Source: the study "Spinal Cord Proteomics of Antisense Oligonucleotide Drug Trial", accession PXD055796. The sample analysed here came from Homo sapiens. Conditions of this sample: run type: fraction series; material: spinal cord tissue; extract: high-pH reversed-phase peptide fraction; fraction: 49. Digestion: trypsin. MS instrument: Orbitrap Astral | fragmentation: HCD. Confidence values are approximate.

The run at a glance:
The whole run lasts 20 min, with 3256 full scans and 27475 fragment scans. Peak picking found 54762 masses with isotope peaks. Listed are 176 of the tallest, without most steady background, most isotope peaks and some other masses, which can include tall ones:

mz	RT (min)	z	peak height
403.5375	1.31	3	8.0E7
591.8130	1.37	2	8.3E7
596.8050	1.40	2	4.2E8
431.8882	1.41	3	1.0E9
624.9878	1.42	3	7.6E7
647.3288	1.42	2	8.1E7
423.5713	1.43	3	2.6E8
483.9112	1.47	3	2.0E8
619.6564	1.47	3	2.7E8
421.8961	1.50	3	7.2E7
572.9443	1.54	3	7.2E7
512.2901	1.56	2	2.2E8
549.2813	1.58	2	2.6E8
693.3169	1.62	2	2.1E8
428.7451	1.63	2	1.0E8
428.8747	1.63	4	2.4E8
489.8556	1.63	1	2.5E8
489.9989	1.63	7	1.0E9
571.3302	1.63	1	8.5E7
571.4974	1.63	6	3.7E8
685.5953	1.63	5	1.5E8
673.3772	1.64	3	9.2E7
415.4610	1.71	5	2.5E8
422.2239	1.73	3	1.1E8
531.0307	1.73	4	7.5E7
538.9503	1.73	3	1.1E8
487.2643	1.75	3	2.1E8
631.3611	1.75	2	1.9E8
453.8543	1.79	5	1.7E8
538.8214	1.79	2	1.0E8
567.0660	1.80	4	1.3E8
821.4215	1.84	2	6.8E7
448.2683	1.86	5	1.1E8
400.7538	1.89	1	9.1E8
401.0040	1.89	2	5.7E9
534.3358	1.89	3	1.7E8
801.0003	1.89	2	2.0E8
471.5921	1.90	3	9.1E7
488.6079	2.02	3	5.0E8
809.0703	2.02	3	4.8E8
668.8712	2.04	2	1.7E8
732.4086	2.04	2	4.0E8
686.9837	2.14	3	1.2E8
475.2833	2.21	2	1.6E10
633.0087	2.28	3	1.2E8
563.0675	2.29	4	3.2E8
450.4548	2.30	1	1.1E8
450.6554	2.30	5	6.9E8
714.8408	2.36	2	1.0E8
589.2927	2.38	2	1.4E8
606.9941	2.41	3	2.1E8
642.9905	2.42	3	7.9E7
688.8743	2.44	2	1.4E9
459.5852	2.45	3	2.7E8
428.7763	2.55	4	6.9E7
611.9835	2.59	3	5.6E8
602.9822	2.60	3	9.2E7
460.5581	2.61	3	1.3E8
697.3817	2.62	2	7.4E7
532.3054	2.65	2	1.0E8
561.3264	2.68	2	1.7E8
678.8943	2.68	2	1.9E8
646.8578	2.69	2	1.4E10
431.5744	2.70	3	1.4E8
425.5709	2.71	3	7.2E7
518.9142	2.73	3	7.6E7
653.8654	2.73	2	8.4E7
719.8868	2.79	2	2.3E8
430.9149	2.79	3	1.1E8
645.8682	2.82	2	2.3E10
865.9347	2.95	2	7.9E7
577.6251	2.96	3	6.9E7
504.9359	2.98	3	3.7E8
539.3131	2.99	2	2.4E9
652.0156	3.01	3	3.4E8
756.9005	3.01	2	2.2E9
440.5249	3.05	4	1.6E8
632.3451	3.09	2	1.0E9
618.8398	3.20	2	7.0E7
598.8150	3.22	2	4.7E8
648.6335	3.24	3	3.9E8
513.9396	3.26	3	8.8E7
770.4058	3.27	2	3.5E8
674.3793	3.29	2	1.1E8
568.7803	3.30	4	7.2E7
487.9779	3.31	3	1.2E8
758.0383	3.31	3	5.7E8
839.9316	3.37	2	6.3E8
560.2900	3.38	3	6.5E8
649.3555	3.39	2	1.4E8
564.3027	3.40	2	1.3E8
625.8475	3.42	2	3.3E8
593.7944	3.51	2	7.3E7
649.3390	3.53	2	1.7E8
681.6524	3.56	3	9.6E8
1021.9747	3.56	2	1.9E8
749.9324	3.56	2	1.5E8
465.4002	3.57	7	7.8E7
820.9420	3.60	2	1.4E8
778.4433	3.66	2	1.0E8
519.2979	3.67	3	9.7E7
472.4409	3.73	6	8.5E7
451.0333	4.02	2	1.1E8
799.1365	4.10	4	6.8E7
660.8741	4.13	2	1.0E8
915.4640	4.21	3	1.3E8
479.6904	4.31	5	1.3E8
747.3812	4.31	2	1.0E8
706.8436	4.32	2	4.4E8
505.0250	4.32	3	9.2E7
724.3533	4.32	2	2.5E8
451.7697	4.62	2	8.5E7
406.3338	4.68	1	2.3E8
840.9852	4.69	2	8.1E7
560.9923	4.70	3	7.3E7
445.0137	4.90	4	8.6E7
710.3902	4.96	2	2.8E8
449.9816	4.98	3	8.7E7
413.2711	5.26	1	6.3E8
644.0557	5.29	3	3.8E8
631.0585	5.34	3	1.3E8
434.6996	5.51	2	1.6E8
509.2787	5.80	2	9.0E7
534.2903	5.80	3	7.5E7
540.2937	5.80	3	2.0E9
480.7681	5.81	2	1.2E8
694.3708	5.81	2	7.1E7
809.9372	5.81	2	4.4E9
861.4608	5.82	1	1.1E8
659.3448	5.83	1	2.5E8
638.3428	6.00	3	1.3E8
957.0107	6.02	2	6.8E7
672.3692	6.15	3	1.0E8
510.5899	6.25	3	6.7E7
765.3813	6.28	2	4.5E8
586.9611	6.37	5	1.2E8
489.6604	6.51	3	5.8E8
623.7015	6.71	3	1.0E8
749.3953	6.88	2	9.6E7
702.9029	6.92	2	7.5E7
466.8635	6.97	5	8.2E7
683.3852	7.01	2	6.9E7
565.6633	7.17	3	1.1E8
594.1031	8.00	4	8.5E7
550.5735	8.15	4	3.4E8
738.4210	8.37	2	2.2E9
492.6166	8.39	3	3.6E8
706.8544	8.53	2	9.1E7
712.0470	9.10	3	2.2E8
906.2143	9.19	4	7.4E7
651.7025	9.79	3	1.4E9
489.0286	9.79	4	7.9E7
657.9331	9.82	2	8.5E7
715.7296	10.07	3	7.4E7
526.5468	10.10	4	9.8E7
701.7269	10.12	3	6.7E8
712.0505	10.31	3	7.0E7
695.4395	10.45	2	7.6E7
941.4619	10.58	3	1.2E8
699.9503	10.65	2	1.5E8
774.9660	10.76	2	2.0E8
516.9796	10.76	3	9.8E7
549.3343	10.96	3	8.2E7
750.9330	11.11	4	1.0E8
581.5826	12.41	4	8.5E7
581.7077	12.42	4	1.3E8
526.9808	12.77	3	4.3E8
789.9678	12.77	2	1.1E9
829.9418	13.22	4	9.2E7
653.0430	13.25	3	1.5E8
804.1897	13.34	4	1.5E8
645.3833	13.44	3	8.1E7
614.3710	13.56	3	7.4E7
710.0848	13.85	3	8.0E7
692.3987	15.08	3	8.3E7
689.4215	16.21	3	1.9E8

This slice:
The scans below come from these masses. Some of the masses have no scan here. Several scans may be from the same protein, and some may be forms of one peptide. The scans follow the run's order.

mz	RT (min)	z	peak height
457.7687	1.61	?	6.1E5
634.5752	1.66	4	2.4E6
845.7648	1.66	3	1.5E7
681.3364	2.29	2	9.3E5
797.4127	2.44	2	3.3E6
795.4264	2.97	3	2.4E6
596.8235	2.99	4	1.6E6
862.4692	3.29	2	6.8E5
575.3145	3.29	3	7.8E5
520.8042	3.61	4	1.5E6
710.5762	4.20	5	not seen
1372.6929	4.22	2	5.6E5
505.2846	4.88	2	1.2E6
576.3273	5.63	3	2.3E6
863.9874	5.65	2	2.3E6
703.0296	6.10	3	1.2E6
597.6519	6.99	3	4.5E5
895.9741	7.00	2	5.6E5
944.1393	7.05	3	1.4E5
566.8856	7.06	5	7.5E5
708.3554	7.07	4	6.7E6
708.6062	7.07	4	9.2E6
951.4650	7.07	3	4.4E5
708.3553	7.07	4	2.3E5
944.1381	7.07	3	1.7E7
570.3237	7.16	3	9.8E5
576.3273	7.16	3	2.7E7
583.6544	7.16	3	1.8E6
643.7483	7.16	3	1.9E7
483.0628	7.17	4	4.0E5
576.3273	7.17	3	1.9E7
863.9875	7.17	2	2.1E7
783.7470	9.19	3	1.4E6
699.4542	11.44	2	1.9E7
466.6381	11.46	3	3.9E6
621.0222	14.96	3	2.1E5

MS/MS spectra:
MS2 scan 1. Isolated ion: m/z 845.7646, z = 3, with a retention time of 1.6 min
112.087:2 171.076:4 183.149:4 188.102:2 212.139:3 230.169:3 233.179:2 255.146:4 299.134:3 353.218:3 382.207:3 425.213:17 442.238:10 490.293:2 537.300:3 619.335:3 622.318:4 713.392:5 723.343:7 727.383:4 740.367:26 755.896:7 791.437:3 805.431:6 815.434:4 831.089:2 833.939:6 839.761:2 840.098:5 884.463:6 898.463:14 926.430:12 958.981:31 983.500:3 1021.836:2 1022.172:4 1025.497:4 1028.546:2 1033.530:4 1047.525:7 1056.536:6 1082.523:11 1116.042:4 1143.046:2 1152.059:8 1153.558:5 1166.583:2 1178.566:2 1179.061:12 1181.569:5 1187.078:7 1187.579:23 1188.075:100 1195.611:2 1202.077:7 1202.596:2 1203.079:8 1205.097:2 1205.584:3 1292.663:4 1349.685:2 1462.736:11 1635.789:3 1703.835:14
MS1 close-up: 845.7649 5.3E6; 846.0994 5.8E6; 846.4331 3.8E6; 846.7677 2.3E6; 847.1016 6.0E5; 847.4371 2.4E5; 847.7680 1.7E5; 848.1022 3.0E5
Matched peaks:
- 442.238: y4
- 740.367: y7
- 926.430: y9
- 1025.497: y10
- 1082.523: y11
- 1195.611: y12
- 1292.663: y13
- 1349.685: y14
- 1462.736: y15
- 1703.835: y18
- 958.981: y20++
- 490.293: b2
- 619.335: b3
- 622.318: b10++
- 727.383: b12++
- 755.896: b13++
- 805.431: b14++
- 833.939: b15++
- 898.463: b16++
- 983.500: b18++
- 1047.525: b19++
- 255.146: y2-NH3
- 425.213: y4-NH3
- 723.343: y7-NH3
- 1178.566: y12-NH3
- 815.434: b5-NH3
- 1056.536: b8-NH3
- 839.761: precursor-H2O+++
- 840.098: precursor-NH3+++
- 171.076: P(ox)G internal
- 299.134: P(ox)GQ internal
- 537.300: P(ox)GPIGV internal
- 112.087: immonium R-NH3
Peptide: (tmtpro)-GQEGRP(ox)GAP(ox)GPIGVGEP(ox)GQP(ox)GPR
Conf.: 70%
Lower-ranked matches: none

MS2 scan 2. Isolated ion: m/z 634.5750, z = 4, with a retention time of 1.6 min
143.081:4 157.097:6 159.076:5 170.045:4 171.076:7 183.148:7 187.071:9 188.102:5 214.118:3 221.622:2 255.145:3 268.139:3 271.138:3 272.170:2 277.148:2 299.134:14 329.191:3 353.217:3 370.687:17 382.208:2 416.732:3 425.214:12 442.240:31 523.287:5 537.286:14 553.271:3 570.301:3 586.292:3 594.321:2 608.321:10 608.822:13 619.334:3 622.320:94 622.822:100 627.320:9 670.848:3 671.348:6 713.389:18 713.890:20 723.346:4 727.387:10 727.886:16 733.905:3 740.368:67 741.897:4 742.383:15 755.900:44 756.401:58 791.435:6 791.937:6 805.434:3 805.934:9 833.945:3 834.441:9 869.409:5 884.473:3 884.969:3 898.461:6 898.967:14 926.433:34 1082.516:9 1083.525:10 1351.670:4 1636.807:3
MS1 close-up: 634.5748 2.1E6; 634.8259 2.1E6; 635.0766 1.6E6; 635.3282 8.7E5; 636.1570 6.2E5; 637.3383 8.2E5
Matched peaks:
- 272.170: y2
- 329.191: y3
- 442.240: y4
- 221.622: y4++
- 570.301: y5
- 627.320: y6
- 740.368: y7
- 370.687: y7++
- 869.409: y8
- 926.433: y9
- 1082.516: y11
- 619.334: b3
- 416.732: b5++
- 537.286: b8++
- 622.320: b10++
- 670.848: b11++
- 727.387: b12++
- 755.900: b13++
- 805.434: b14++
- 833.945: b15++
- 898.461: b16++
- 255.145: y2-NH3
- 425.214: y4-NH3
- 553.271: y5-NH3
- 723.346: y7-NH3
- 143.081: P(ox)G-CO internal
- 157.097: GV internal
- 159.076: EG-CO internal
- 171.076: P(ox)G internal
- 187.071: EG internal
- 214.118: GVG internal
- 299.134: P(ox)GQ internal
- 622.822: b10++ isotope
- 727.886: b12++ isotope
- 756.401: b13++ isotope
- 1083.525: y11 isotope
Peptide: (tmtpro)-GQEGRP(ox)GAP(ox)GPIGVGEP(ox)GQP(ox)GPR
Conf.: 70%
Lower-ranked matches: none

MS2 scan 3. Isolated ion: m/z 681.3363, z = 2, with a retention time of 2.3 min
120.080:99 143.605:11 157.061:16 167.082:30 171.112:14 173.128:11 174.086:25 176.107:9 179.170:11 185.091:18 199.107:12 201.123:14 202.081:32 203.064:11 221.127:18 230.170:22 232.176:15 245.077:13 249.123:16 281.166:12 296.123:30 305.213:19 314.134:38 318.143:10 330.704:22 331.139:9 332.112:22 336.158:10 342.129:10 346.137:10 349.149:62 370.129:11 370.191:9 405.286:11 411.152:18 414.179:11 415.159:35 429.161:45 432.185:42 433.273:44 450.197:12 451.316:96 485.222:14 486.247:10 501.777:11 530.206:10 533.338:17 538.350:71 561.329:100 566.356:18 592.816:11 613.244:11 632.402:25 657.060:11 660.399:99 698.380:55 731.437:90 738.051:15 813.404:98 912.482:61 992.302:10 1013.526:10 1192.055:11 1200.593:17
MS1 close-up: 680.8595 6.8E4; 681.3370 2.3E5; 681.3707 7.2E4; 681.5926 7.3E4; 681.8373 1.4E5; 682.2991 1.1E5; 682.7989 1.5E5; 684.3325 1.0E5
Matched peaks:
- 451.316: y1
- 538.350: y2
- 698.380: y3
- 813.404: y4
- 912.482: y5
- 1013.526: y6
- 202.081: b2
- 349.149: b3
- 450.197: b4
- 331.139: b3-H2O
- 432.185: b4-H2O
- 174.086: a2
- 120.080: immonium F
- 305.213: intact tag
Peptide: NSFTVDC(cam)SK(tmtpro)
Conf.: 99%
Lower-ranked matches: none

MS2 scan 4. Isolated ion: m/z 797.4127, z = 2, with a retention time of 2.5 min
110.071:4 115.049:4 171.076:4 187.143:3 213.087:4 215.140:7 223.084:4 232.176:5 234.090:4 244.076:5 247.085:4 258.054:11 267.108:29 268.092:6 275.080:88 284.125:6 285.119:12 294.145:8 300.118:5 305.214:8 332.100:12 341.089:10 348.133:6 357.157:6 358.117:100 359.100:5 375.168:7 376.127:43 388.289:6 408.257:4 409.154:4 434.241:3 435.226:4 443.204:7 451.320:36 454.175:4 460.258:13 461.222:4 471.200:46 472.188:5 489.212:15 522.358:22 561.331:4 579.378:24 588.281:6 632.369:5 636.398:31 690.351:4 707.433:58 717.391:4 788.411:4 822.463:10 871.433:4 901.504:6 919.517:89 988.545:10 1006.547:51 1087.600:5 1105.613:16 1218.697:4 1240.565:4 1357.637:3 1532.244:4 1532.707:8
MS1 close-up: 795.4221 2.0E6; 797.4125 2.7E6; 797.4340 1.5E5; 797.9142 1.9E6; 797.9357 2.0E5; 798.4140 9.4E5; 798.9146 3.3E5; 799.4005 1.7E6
Matched peaks:
- 451.320: y1
- 522.358: y2
- 579.378: y3
- 636.398: y4
- 707.433: y5
- 822.463: y6
- 919.517: y7
- 460.258: y7++
- 1006.547: y8
- 1105.613: y9
- 1218.697: y10
- 275.080: b2
- 376.127: b3
- 489.212: b4
- 588.281: b5
- 901.504: y7-H2O
- 988.545: y8-H2O
- 1087.600: y9-H2O
- 258.054: b2-NH3
- 358.117: b3-H2O
- 359.100: b3-NH3
- 471.200: b4-H2O
- 472.188: b4-NH3
- 247.085: a2
- 348.133: a3
- 788.411: precursor-H2O++
- 115.049: GG internal
- 187.143: TI-CO internal
- 213.087: PD internal
- 215.140: TI internal
- 284.125: PDA internal
- 300.118: SPD internal
- 357.157: C(cam)TI-H2O internal
- 375.168: C(cam)TI internal
- 305.214: intact tag
Peptide: NC(cam)TIVSPDAGGAK(tmtpro)
Conf.: 99%
Lower-ranked matches: none

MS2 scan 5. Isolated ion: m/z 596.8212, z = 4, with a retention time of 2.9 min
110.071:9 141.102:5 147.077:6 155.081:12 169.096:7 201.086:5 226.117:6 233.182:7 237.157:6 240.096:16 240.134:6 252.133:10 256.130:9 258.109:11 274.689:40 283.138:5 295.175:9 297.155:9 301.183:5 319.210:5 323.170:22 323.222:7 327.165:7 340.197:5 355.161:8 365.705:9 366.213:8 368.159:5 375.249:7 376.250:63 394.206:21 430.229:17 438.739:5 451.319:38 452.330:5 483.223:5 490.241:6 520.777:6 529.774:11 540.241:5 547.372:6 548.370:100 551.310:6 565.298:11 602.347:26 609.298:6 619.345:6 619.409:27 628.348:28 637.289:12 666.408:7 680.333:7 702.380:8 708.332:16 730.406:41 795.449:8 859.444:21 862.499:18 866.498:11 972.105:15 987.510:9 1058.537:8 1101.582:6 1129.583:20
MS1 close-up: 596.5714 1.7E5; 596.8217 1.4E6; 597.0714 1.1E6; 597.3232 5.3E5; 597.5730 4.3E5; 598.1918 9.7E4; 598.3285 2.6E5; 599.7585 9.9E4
Matched peaks:
- 451.319: y1
- 548.370: y2
- 274.689: y2++
- 619.409: y3
- 862.499: y6
- 551.310: y9++
- 628.348: y11++
- 376.250: b1
- 602.347: b3
- 730.406: b4
- 859.444: b5
- 987.510: b6
- 1058.537: b7
- 1129.583: b8
- 366.213: y4-NH3++
- 619.345: y11-H2O++
- 1101.582: a8
- 141.102: AP-CO internal
- 155.081: PG internal
- 169.096: AP internal
- 201.086: EA internal
- 226.117: APG internal
- 240.096: EQ-H2O internal
- 240.134: AAP internal
- 252.133: PGP internal
- 258.109: EQ internal
- 297.155: AAPG internal
- 323.170: APGP internal
- 355.161: PEQ internal
- 394.206: PGPAA internal
Peptide: (tmtpro)-APEQEQAAPGPAAGGEAPK(tmtpro)
Conf.: 99%
Lower-ranked matches: none

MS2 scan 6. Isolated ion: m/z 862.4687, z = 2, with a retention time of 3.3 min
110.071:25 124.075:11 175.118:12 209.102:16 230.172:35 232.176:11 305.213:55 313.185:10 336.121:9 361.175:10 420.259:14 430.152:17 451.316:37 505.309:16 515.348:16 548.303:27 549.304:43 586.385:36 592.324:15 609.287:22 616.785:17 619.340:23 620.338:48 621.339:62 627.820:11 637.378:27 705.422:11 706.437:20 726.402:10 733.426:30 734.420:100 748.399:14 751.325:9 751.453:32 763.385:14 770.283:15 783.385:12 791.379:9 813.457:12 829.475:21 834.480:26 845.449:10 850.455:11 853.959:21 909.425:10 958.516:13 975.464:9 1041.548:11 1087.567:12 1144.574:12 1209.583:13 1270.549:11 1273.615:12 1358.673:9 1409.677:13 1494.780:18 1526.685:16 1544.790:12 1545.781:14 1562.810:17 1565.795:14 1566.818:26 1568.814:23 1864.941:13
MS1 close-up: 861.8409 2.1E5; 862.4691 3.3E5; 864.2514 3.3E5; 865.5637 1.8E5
Matched peaks:
- 451.316: y1
- 637.378: y3
- 1209.583: y8
- 515.348: b2
- 586.385: b3
- 829.475: b5
- 958.516: b6
- 1144.574: b8
- 1273.615: b9
- 853.959: precursor-NH3++
- 305.213: intact tag
Peptide: (tmtpro)-PLAENEEGEK(tmtpro)
Conf.: 99%
Lower-ranked matches: none

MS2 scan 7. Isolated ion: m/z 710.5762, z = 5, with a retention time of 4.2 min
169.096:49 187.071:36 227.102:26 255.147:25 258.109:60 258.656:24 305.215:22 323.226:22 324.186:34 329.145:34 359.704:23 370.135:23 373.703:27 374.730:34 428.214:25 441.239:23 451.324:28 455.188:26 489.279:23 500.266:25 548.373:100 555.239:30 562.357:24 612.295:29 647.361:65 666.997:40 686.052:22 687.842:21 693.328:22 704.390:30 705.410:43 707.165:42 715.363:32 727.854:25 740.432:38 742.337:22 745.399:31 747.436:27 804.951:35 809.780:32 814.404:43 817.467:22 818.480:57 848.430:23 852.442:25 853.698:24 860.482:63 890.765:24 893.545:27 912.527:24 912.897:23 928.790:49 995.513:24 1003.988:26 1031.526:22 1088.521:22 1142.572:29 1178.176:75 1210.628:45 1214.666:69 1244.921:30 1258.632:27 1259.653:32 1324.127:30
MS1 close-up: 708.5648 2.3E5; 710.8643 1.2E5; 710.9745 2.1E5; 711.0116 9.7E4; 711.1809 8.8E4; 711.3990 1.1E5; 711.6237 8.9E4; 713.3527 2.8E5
Matched peaks:
- 451.324: y1
- 548.373: y2
- 804.951: y9++
- 745.399: y16+++
- 647.361: b4
- 860.482: b7
- 704.390: y7-NH3++
- 747.436: y8-H2O++
- 707.165: precursor-NH3^5
- 305.215: intact tag
Peptide: (tmtpro)-AAEAAAAPAESAAPAAGEEPSK(tmtpro)EEGEPK(tmtpro)
Conf.: 60%
Lower-ranked matches: none

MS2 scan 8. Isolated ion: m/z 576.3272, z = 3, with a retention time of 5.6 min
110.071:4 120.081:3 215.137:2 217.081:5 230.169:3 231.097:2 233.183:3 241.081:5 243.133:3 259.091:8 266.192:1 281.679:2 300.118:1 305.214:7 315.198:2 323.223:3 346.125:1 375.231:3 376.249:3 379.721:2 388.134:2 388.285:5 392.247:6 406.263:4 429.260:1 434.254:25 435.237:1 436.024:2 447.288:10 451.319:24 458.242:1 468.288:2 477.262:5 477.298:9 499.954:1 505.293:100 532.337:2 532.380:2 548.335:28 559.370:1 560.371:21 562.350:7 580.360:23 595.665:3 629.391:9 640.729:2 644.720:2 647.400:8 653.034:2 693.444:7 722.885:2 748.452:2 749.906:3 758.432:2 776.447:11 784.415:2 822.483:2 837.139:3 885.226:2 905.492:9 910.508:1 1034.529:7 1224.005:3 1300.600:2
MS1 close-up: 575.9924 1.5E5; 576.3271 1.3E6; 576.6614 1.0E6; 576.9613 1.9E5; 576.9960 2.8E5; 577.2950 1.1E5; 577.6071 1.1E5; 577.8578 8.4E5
Matched peaks:
- 451.319: y1
- 580.360: y2
- 693.444: y3
- 822.483: y4
- 376.249: b1
- 447.288: b2
- 560.371: b3
- 647.400: b4
- 776.447: b5
- 905.492: b6
- 1034.529: b7
- 562.350: y2-H2O
- 281.679: y2-H2O++
- 629.391: b4-H2O
- 758.432: b5-H2O
- 532.380: a3
- 748.452: a5
- 346.125: SEE internal
- 388.134: EEE internal
- 305.214: intact tag
Peptide: (tmtpro)-AALSEEELEK(tmtpro)
Conf.: 99%
Lower-ranked matches: none

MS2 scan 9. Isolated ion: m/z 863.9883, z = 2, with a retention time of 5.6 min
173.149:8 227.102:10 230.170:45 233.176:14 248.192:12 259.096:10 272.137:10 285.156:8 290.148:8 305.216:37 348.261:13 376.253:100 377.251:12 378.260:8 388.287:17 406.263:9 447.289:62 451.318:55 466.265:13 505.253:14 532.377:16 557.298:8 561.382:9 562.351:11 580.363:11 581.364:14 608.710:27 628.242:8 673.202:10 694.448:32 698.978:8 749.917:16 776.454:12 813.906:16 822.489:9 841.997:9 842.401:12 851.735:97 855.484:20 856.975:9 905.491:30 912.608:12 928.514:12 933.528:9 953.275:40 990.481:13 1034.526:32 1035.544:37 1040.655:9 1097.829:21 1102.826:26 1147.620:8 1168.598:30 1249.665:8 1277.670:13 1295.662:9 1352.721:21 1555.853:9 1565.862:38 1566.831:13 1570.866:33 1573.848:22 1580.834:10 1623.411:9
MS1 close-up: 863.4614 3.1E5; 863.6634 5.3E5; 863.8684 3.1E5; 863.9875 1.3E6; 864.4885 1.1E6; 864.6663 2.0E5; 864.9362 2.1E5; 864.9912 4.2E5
Same neutral mass as scan 8, at another charge and at about the same time. Shared peaks include scan 8's b1, b2, b5, b6, b7, y1, y2 and y4.
Matched peaks:
- 451.318: y1
- 580.363: y2
- 822.489: y4
- 376.253: b1
- 447.289: b2
- 776.454: b5
- 905.491: b6
- 1034.526: b7
- 1147.620: b8
- 562.351: y2-H2O
- 933.528: y5-H2O
- 348.261: a1
- 532.377: a3
- 855.484: precursor-NH3++
- 305.216: intact tag
Peptide: (tmtpro)-AALSEEELEK(tmtpro)
Conf.: 99%
Lower-ranked matches: none

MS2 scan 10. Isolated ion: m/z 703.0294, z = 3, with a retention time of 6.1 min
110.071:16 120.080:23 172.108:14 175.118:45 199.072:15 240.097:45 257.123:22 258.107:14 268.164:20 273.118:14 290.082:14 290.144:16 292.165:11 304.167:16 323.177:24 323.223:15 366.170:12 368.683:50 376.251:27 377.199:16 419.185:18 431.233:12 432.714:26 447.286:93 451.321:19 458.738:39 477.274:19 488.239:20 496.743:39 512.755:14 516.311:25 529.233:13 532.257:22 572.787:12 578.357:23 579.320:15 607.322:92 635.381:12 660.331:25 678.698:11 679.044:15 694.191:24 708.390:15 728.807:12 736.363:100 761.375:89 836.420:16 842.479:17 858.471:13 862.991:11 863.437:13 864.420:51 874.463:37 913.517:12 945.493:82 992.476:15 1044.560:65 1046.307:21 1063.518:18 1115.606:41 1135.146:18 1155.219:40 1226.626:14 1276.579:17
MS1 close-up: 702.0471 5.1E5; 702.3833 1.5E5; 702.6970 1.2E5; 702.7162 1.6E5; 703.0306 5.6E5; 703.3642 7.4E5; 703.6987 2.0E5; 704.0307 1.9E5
Matched peaks:
- 175.118: y1
- 290.144: y2
- 419.185: y3
- 660.331: y5
- 761.375: y6
- 874.463: y7
- 945.493: y8
- 1044.560: y9
- 1115.606: y10
- 376.251: b1
- 447.286: b2
- 607.322: b3
- 736.363: b4
- 864.420: b5
- 992.476: b6
- 1063.518: b7
- 273.118: y2-NH3
- 529.233: y4-H2O
- 1226.626: y11-NH3
- 579.320: a3
- 836.420: a5
- 240.097: EQ-H2O internal
- 257.123: QQ internal
- 258.107: EQ internal
- 290.082: C(cam)E internal
Peptide: (tmtpro)-AAC(cam)EQQAVALTLQEDR
Conf.: 99%
Lower-ranked matches: none

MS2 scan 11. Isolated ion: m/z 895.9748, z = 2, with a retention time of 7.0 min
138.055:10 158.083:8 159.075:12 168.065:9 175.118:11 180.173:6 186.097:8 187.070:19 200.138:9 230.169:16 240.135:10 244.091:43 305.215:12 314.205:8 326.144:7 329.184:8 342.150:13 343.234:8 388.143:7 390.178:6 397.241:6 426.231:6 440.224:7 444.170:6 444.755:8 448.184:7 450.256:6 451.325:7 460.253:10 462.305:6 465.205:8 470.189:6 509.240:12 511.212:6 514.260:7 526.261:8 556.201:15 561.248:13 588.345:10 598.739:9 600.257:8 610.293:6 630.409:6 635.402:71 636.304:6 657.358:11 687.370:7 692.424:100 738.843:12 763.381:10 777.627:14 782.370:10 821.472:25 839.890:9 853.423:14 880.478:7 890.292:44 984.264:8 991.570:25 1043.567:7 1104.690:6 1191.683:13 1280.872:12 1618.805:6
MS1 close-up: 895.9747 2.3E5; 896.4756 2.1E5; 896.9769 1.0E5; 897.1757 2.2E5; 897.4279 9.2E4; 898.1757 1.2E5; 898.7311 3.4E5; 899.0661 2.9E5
Matched peaks:
- 635.402: y3
- 692.424: y4
- 821.472: y5
- 991.570: y7
- 1191.683: y9
- 187.070: b2
- 244.091: b3
- 600.257: b7
- 782.370: b9-H2O
- 159.075: a2
- 314.205: LSL internal
- 305.215: intact tag
Peptide: DAGEGGLSLAVEGPSK(tmtpro)
Conf.: 99%
Lower-ranked matches: none

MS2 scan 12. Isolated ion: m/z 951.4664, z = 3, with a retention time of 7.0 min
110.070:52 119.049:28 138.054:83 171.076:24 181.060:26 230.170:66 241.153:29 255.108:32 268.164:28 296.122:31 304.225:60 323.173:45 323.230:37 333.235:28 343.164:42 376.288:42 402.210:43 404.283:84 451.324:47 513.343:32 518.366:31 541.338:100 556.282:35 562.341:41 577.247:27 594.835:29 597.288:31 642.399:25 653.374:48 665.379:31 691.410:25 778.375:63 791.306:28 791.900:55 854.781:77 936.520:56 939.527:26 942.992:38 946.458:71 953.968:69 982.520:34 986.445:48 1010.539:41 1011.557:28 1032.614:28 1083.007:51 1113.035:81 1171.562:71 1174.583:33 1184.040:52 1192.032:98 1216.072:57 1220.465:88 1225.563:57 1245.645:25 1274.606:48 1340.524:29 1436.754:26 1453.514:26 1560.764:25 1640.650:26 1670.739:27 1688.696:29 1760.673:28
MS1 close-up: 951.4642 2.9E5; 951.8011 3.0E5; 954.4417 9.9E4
Matched peaks:
- 451.324: y1
- 653.374: y3
- 1010.539: y6
- 1670.739: y11
- 404.283: b1
- 541.338: b2
- 642.399: b3
- 986.445: b15++
- 1216.072: y19-H2O++
- 936.520: b7-H2O
- 376.288: a1
- 513.343: a2
- 110.070: immonium H
Peptide: (tmtpro)-VHTPSGAVEEC(cam)YVSELDSDK(tmtpro) + a sodium ion in place of a proton (+21.982 Da) (site open)
Conf.: 40%
Lower-ranked matches: none

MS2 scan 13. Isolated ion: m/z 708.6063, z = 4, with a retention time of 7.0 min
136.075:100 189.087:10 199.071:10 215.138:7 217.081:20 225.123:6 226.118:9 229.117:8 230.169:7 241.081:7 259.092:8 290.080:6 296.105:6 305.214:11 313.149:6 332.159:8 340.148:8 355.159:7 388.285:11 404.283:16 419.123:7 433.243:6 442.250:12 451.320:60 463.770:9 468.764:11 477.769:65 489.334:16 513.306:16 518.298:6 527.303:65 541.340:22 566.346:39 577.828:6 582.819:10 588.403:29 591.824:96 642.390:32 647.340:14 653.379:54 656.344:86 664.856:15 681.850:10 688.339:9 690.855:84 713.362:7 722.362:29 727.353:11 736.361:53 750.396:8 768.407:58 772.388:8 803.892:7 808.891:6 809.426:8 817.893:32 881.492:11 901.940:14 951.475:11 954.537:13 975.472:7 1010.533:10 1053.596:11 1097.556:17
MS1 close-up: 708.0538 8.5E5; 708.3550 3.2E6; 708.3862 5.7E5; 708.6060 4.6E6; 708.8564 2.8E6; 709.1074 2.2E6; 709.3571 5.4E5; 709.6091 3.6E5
Matched peaks:
- 451.320: y1
- 566.346: y2
- 653.379: y3
- 768.407: y4
- 881.492: y5
- 1010.533: y6
- 1097.556: y7
- 404.283: b1
- 541.340: b2
- 642.390: b3
- 442.250: b6++
- 954.537: b7
- 477.769: b7++
- 1053.596: b8
- 527.303: b8++
- 591.824: b9++
- 656.344: b10++
- 736.361: b11++
- 817.893: b12++
- 975.472: b15++
- 750.396: y4-H2O
- 433.243: b6-H2O++
- 468.764: b7-H2O++
- 518.298: b8-H2O++
- 582.819: b9-H2O++
- 647.340: b10-H2O++
- 727.353: b11-H2O++
- 808.891: b12-H2O++
- 901.940: b14-H2O++
- 189.087: SE-CO internal
- 199.071: SE-H2O internal
- 217.081: SE internal
- 229.117: VE internal
- 241.081: EE-H2O internal
- 259.092: EE internal
- 290.080: EC(cam) internal
- 313.149: PSGA internal
- 419.123: EEC(cam) internal
- 136.075: immonium Y
- 305.214: intact tag
Peptide: (tmtpro)-VHTPSGAVEEC(cam)YVSELDSDK(tmtpro) via the M+1 peak
Conf.: 99%
Lower-ranked matches: none

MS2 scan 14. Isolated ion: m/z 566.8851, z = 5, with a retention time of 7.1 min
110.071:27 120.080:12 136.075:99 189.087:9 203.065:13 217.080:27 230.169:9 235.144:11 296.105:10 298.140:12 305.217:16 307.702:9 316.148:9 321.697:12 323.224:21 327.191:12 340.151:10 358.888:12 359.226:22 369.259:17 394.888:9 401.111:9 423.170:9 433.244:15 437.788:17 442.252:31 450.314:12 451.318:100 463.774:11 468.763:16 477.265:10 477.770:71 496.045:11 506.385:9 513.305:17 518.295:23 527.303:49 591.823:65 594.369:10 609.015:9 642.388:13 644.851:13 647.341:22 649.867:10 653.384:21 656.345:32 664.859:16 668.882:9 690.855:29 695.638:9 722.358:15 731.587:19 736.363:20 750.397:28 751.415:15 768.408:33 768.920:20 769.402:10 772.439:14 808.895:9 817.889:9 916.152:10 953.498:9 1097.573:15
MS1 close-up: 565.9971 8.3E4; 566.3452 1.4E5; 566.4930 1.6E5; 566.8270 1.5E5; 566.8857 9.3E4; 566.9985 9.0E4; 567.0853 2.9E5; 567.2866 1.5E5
Matched peaks:
- 451.318: y1
- 653.384: y3
- 327.191: y3++
- 768.408: y4
- 1097.573: y7
- 642.388: b3
- 321.697: b3++
- 442.252: b6++
- 477.770: b7++
- 527.303: b8++
- 591.823: b9++
- 656.345: b10++
- 736.363: b11++
- 817.889: b12++
- 750.397: y4-H2O
- 433.244: b6-H2O++
- 468.763: b7-H2O++
- 518.295: b8-H2O++
- 647.341: b10-H2O++
- 808.895: b12-H2O++
- 189.087: SE-CO internal
- 203.065: DS internal
- 217.080: SE internal
- 298.140: VSE-H2O internal
- 316.148: VSE internal
- 423.170: C(cam)YV internal
- 110.071: immonium H
- 136.075: immonium Y
Peptide: (tmtpro)-VHTPSGAVEEC(cam)YVSELDSDK(tmtpro)
Conf.: 99%
Lower-ranked matches: none

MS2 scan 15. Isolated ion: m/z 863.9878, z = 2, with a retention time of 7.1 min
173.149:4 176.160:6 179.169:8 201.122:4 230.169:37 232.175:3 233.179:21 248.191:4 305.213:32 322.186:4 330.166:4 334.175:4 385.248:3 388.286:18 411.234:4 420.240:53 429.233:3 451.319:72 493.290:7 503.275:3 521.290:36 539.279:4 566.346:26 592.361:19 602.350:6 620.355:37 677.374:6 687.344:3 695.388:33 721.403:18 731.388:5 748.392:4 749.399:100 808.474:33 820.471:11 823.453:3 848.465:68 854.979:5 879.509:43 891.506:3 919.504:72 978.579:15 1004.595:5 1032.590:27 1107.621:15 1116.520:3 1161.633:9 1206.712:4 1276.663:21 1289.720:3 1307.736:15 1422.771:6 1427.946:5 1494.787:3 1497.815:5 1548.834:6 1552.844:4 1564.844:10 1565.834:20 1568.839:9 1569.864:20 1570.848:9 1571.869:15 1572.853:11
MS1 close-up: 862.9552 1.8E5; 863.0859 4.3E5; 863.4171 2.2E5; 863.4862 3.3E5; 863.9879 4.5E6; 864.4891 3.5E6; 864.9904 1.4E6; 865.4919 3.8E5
Matched peaks:
- 451.319: y1
- 566.346: y2
- 695.388: y3
- 808.474: y4
- 879.509: y5
- 978.579: y6
- 1107.621: y7
- 1307.736: y9
- 420.240: b1
- 521.290: b2
- 620.355: b3
- 749.399: b4
- 848.465: b5
- 919.504: b6
- 1032.590: b7
- 1161.633: b8
- 1276.663: b9
- 677.374: y3-H2O
- 1289.720: y9-H2O
- 503.275: b2-H2O
- 602.350: b3-H2O
- 731.388: b4-H2O
- 493.290: a2
- 592.361: a3
- 721.403: a4
- 820.471: a5
- 891.506: a6
- 1004.595: a7
- 854.979: precursor-H2O++
- 201.122: TV internal
- 330.166: TVE internal
- 429.233: TVEV internal
- 305.213: intact tag
Peptide: (tmtpro)-DTVEVALEDK(tmtpro)
Conf.: 99%
Lower-ranked matches: none

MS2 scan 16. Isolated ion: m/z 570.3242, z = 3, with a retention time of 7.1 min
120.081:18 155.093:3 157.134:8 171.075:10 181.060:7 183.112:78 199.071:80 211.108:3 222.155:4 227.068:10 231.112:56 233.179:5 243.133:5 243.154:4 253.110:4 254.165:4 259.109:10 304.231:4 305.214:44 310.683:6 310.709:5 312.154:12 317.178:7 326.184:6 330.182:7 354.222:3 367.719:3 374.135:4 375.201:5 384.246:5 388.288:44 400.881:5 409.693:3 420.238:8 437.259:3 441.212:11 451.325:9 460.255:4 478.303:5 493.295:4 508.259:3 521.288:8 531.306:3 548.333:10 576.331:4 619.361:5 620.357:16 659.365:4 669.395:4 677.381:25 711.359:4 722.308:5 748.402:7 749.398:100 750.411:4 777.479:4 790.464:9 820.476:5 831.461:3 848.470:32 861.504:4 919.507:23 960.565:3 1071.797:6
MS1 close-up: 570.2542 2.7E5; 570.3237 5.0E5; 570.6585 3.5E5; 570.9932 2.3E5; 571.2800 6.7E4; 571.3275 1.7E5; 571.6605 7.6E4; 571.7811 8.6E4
Compared with scan 15, this peptide measures about 18.01 Da lighter. Shared peaks include scan 15's b1, b2, b3, b4, b5, b6 and y1. Moved by the same mass: scan 15's y2 to 548.333, y3 to 677.381, y4 to 790.464, y5 to 861.504, y6 to 960.565.
Matched peaks:
- 451.325: y1
- 548.333: y2
- 677.381: y3
- 790.464: y4
- 861.504: y5
- 960.565: y6
- 420.238: b1
- 521.288: b2
- 620.357: b3
- 749.398: b4
- 848.470: b5
- 919.507: b6
- 531.306: y2-NH3
- 659.365: y3-H2O
- 330.182: y3-H2O++
- 493.295: a2
- 820.476: a5
- 305.214: intact tag
Peptide: (tmtpro)-DTVEVALED(-h2o)K(tmtpro)
Conf.: 85%
Lower-ranked matches: none

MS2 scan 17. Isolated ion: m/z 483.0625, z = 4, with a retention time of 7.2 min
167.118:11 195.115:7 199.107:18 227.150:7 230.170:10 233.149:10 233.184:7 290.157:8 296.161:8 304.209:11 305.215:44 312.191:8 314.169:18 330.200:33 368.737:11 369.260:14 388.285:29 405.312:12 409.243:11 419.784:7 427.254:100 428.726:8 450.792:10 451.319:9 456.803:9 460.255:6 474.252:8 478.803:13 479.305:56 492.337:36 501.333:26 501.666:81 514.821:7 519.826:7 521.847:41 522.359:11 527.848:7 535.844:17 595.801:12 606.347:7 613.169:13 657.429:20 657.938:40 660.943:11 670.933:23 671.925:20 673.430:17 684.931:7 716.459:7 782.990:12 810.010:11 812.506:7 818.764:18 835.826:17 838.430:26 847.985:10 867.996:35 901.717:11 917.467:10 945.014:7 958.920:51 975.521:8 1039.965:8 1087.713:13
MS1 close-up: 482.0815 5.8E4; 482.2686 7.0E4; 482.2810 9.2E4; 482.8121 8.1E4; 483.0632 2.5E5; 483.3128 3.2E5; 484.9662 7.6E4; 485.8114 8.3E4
Matched peaks:
- 233.149: y2
- 330.200: y3
- 427.254: y4
- 369.260: b1++
- 450.792: b2++
- 479.305: b3++
- 535.844: b4++
- 501.666: b5+++
- 312.191: y3-H2O
- 409.243: y4-H2O
- 478.803: precursor-NH3++++
- 296.161: PPT internal
- 305.215: intact tag
Peptide: (tmtpro)-K(tmtpro)YGLK(tmtpro)PPTL
Conf.: 99%
Lower-ranked matches: none

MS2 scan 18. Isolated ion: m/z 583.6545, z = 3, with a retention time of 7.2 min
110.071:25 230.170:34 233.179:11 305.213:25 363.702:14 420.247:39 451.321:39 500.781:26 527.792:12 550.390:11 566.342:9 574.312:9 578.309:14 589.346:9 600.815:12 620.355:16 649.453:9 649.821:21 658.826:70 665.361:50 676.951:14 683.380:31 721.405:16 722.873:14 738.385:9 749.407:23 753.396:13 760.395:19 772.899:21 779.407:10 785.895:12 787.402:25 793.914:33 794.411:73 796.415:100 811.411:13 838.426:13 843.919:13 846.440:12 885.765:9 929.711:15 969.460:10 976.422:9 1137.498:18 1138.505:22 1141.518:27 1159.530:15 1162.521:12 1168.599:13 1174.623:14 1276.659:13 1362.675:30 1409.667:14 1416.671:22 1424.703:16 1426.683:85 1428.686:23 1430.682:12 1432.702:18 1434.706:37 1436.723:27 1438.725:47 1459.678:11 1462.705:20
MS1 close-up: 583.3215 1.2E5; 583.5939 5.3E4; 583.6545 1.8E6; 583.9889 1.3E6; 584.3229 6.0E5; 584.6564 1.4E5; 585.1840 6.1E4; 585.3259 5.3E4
Matched peaks: none
Peptide: no reliable match

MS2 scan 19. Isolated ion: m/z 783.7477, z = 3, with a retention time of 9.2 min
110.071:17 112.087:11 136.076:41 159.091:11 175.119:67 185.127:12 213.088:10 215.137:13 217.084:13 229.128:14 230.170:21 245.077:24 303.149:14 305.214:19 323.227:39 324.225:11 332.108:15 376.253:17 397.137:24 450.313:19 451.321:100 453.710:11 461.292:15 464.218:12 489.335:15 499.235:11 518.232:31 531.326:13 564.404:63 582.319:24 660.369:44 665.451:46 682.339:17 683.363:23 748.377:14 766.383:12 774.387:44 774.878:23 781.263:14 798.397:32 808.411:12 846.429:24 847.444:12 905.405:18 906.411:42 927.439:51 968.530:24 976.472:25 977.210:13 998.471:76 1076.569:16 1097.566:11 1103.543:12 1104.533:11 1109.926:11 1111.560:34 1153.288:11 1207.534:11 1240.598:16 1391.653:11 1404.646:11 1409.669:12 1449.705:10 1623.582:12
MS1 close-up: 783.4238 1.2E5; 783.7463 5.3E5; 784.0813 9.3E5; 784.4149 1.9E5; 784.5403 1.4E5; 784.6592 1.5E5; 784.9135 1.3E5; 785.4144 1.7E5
Matched peaks:
- 451.321: y1
- 564.404: y2
- 665.451: y3
- 582.319: b2
- 683.363: b3
- 798.397: b4
- 927.439: b5
- 998.471: b6
- 1111.560: b7
- 1240.598: b8
- 324.225: y3-H2O++
- 332.108: TDD internal
- 136.076: immonium Y
- 305.214: intact tag
Peptide: (tmtpro)-NYTDEAIETDDLTIK(tmtpro)
Conf.: 99%
Lower-ranked matches: none

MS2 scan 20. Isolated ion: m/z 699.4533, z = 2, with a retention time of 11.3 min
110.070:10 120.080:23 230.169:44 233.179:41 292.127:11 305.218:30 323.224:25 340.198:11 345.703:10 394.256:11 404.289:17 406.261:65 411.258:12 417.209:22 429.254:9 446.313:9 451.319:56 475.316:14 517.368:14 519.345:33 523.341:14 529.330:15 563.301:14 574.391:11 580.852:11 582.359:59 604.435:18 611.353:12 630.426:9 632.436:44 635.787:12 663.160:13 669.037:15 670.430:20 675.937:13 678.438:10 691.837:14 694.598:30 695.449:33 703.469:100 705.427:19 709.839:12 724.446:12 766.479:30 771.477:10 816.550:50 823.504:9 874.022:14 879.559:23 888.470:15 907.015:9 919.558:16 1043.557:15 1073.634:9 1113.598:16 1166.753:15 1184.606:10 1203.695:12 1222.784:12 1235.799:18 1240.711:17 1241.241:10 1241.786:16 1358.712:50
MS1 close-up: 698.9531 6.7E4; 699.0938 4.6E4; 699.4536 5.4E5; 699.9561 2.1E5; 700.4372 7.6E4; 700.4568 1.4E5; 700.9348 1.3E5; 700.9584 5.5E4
Matched peaks:
- 451.319: y1
- 582.359: y2
- 695.449: y3
- 766.479: y4
- 879.559: y5
- 406.261: b1
- 519.345: b2
- 703.469: b4
- 816.550: b5
- 604.435: a3
- 429.254: LALM internal
Peptide: (tmtpro)-TILALMK(tmtpro)
Conf.: 99%
Lower-ranked matches: none

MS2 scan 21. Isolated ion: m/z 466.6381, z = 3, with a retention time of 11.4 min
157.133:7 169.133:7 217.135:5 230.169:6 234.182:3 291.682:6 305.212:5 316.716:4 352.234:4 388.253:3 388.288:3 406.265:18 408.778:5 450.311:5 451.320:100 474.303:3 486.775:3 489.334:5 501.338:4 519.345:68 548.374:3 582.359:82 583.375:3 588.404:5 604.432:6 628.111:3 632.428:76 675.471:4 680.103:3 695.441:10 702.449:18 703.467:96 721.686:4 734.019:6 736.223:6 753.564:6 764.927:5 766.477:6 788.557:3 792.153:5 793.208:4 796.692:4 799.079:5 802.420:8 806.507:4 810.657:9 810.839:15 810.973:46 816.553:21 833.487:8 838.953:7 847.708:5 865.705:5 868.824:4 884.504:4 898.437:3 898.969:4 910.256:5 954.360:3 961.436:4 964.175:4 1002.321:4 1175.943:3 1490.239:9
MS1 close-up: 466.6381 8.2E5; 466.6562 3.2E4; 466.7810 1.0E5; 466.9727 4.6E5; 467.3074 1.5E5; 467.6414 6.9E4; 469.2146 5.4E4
The same neutral mass as scan 20, at another charge and at about the same time. The peaks in common include that scan's b1, b2, b4, b5, y1, y2, y3 and y4.
Matched peaks:
- 451.320: y1
- 582.359: y2
- 291.682: y2++
- 695.441: y3
- 766.477: y4
- 406.265: b1
- 519.345: b2
- 632.428: b3
- 703.467: b4
- 816.553: b5
- 501.338: b2-H2O
- 604.432: a3
- 675.471: a4
- 788.557: a5
- 305.212: intact tag
Peptide: (tmtpro)-TILALMK(tmtpro)
Conf.: 99%
Lower-ranked matches: none

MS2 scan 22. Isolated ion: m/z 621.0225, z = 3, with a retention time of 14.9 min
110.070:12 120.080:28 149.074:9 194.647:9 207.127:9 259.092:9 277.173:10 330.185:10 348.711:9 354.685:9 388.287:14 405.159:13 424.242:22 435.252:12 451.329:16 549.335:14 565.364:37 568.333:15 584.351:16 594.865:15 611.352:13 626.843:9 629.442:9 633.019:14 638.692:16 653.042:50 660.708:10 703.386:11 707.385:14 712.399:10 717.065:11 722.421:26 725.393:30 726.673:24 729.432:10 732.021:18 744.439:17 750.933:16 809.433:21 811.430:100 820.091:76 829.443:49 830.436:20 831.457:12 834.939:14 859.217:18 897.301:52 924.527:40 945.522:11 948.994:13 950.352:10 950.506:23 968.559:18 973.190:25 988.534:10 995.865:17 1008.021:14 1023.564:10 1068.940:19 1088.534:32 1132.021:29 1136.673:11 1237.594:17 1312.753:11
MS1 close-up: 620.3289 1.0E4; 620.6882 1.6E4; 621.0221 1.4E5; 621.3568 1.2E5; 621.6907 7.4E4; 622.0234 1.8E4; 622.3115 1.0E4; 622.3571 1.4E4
Matched peaks:
- 451.329: y1
- 611.352: y2
- 725.393: y3
- 549.335: b2
- 811.430: b4
- 924.527: b5
- 1136.673: b7
- 707.385: y3-H2O
- 354.685: y3-NH3++
- 120.080: immonium F
Peptide: (tmtpro)-MLFDLLVNC(cam)K(tmtpro)
Conf.: 99%
Lower-ranked matches: none

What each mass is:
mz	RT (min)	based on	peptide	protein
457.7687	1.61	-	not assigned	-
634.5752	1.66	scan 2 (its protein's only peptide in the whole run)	(tmtpro)-GQEGRP(ox)GAP(ox)GPIGVGEP(ox)GQP(ox)GPR (uncertain)	COL28A1, if the peptide is right (rests on one peptide)
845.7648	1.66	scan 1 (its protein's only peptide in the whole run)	(tmtpro)-GQEGRP(ox)GAP(ox)GPIGVGEP(ox)GQP(ox)GPR (uncertain)	COL28A1, if the peptide is right (rests on one peptide)
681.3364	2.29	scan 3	NSFTVDC(cam)SK(tmtpro)	FLNC
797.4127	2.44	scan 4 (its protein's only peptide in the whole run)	NC(cam)TIVSPDAGGAK(tmtpro)	PRPS1 (rests on one peptide)
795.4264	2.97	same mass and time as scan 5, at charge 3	(tmtpro)-APEQEQAAPGPAAGGEAPK(tmtpro)	BASP1
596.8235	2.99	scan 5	(tmtpro)-APEQEQAAPGPAAGGEAPK(tmtpro)	BASP1
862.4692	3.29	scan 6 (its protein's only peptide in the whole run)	(tmtpro)-PLAENEEGEK(tmtpro)	FAM114A2 (rests on one peptide)
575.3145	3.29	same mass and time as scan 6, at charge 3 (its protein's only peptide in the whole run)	(tmtpro)-PLAENEEGEK(tmtpro)	FAM114A2 (rests on one peptide)
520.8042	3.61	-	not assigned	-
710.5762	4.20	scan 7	(tmtpro)-AAEAAAAPAESAAPAAGEEPSK(tmtpro)EEGEPK(tmtpro) (uncertain)	BASP1, if the peptide is right
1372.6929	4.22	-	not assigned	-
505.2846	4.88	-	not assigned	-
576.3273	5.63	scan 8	(tmtpro)-AALSEEELEK(tmtpro)	EIF4G1
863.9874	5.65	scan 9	(tmtpro)-AALSEEELEK(tmtpro)	EIF4G1
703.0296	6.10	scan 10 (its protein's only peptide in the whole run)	(tmtpro)-AAC(cam)EQQAVALTLQEDR	PAXX (rests on one peptide)
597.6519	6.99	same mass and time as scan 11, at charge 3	DAGEGGLSLAVEGPSK(tmtpro)	FLNC
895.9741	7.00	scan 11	DAGEGGLSLAVEGPSK(tmtpro)	FLNC
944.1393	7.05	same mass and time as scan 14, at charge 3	(tmtpro)-VHTPSGAVEEC(cam)YVSELDSDK(tmtpro)	FLNC
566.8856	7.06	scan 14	(tmtpro)-VHTPSGAVEEC(cam)YVSELDSDK(tmtpro)	FLNC
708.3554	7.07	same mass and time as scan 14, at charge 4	(tmtpro)-VHTPSGAVEEC(cam)YVSELDSDK(tmtpro)	FLNC
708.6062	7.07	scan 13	(tmtpro)-VHTPSGAVEEC(cam)YVSELDSDK(tmtpro) via the M+1 peak	FLNC
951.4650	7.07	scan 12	(tmtpro)-VHTPSGAVEEC(cam)YVSELDSDK(tmtpro), carrying a sodium ion in place of a proton (+21.982 Da) at an undetermined site (only a guess)	FLNC, if the peptide is right
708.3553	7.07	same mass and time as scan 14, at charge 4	(tmtpro)-VHTPSGAVEEC(cam)YVSELDSDK(tmtpro)	FLNC
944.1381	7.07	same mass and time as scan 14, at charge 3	(tmtpro)-VHTPSGAVEEC(cam)YVSELDSDK(tmtpro)	FLNC
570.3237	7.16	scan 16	(tmtpro)-DTVEVALED(-h2o)K(tmtpro)	FLNC
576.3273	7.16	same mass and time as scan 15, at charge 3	(tmtpro)-DTVEVALEDK(tmtpro)	FLNC
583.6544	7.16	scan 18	not assigned	-
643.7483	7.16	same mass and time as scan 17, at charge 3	(tmtpro)-K(tmtpro)YGLK(tmtpro)PPTL	TOMM70
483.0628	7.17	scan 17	(tmtpro)-K(tmtpro)YGLK(tmtpro)PPTL	TOMM70
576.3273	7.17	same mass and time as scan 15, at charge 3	(tmtpro)-DTVEVALEDK(tmtpro)	FLNC
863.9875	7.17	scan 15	(tmtpro)-DTVEVALEDK(tmtpro)	FLNC
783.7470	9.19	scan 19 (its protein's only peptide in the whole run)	(tmtpro)-NYTDEAIETDDLTIK(tmtpro)	PSMA7 (rests on one peptide)
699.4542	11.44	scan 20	(tmtpro)-TILALMK(tmtpro)	ANXA11
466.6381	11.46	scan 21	(tmtpro)-TILALMK(tmtpro)	ANXA11
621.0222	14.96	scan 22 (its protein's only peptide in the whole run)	(tmtpro)-MLFDLLVNC(cam)K(tmtpro)	HEATR1 (rests on one peptide)

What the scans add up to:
- Scans 3, 11, 13, 14, 15 and 16: 4 peptides of Filamin-C (FLNC, Q14315). These scans cover residues 422-431, 1886-1901, 2444-2463 and 2654-2662 of its 2725 residues. Scan 12 may belong here too.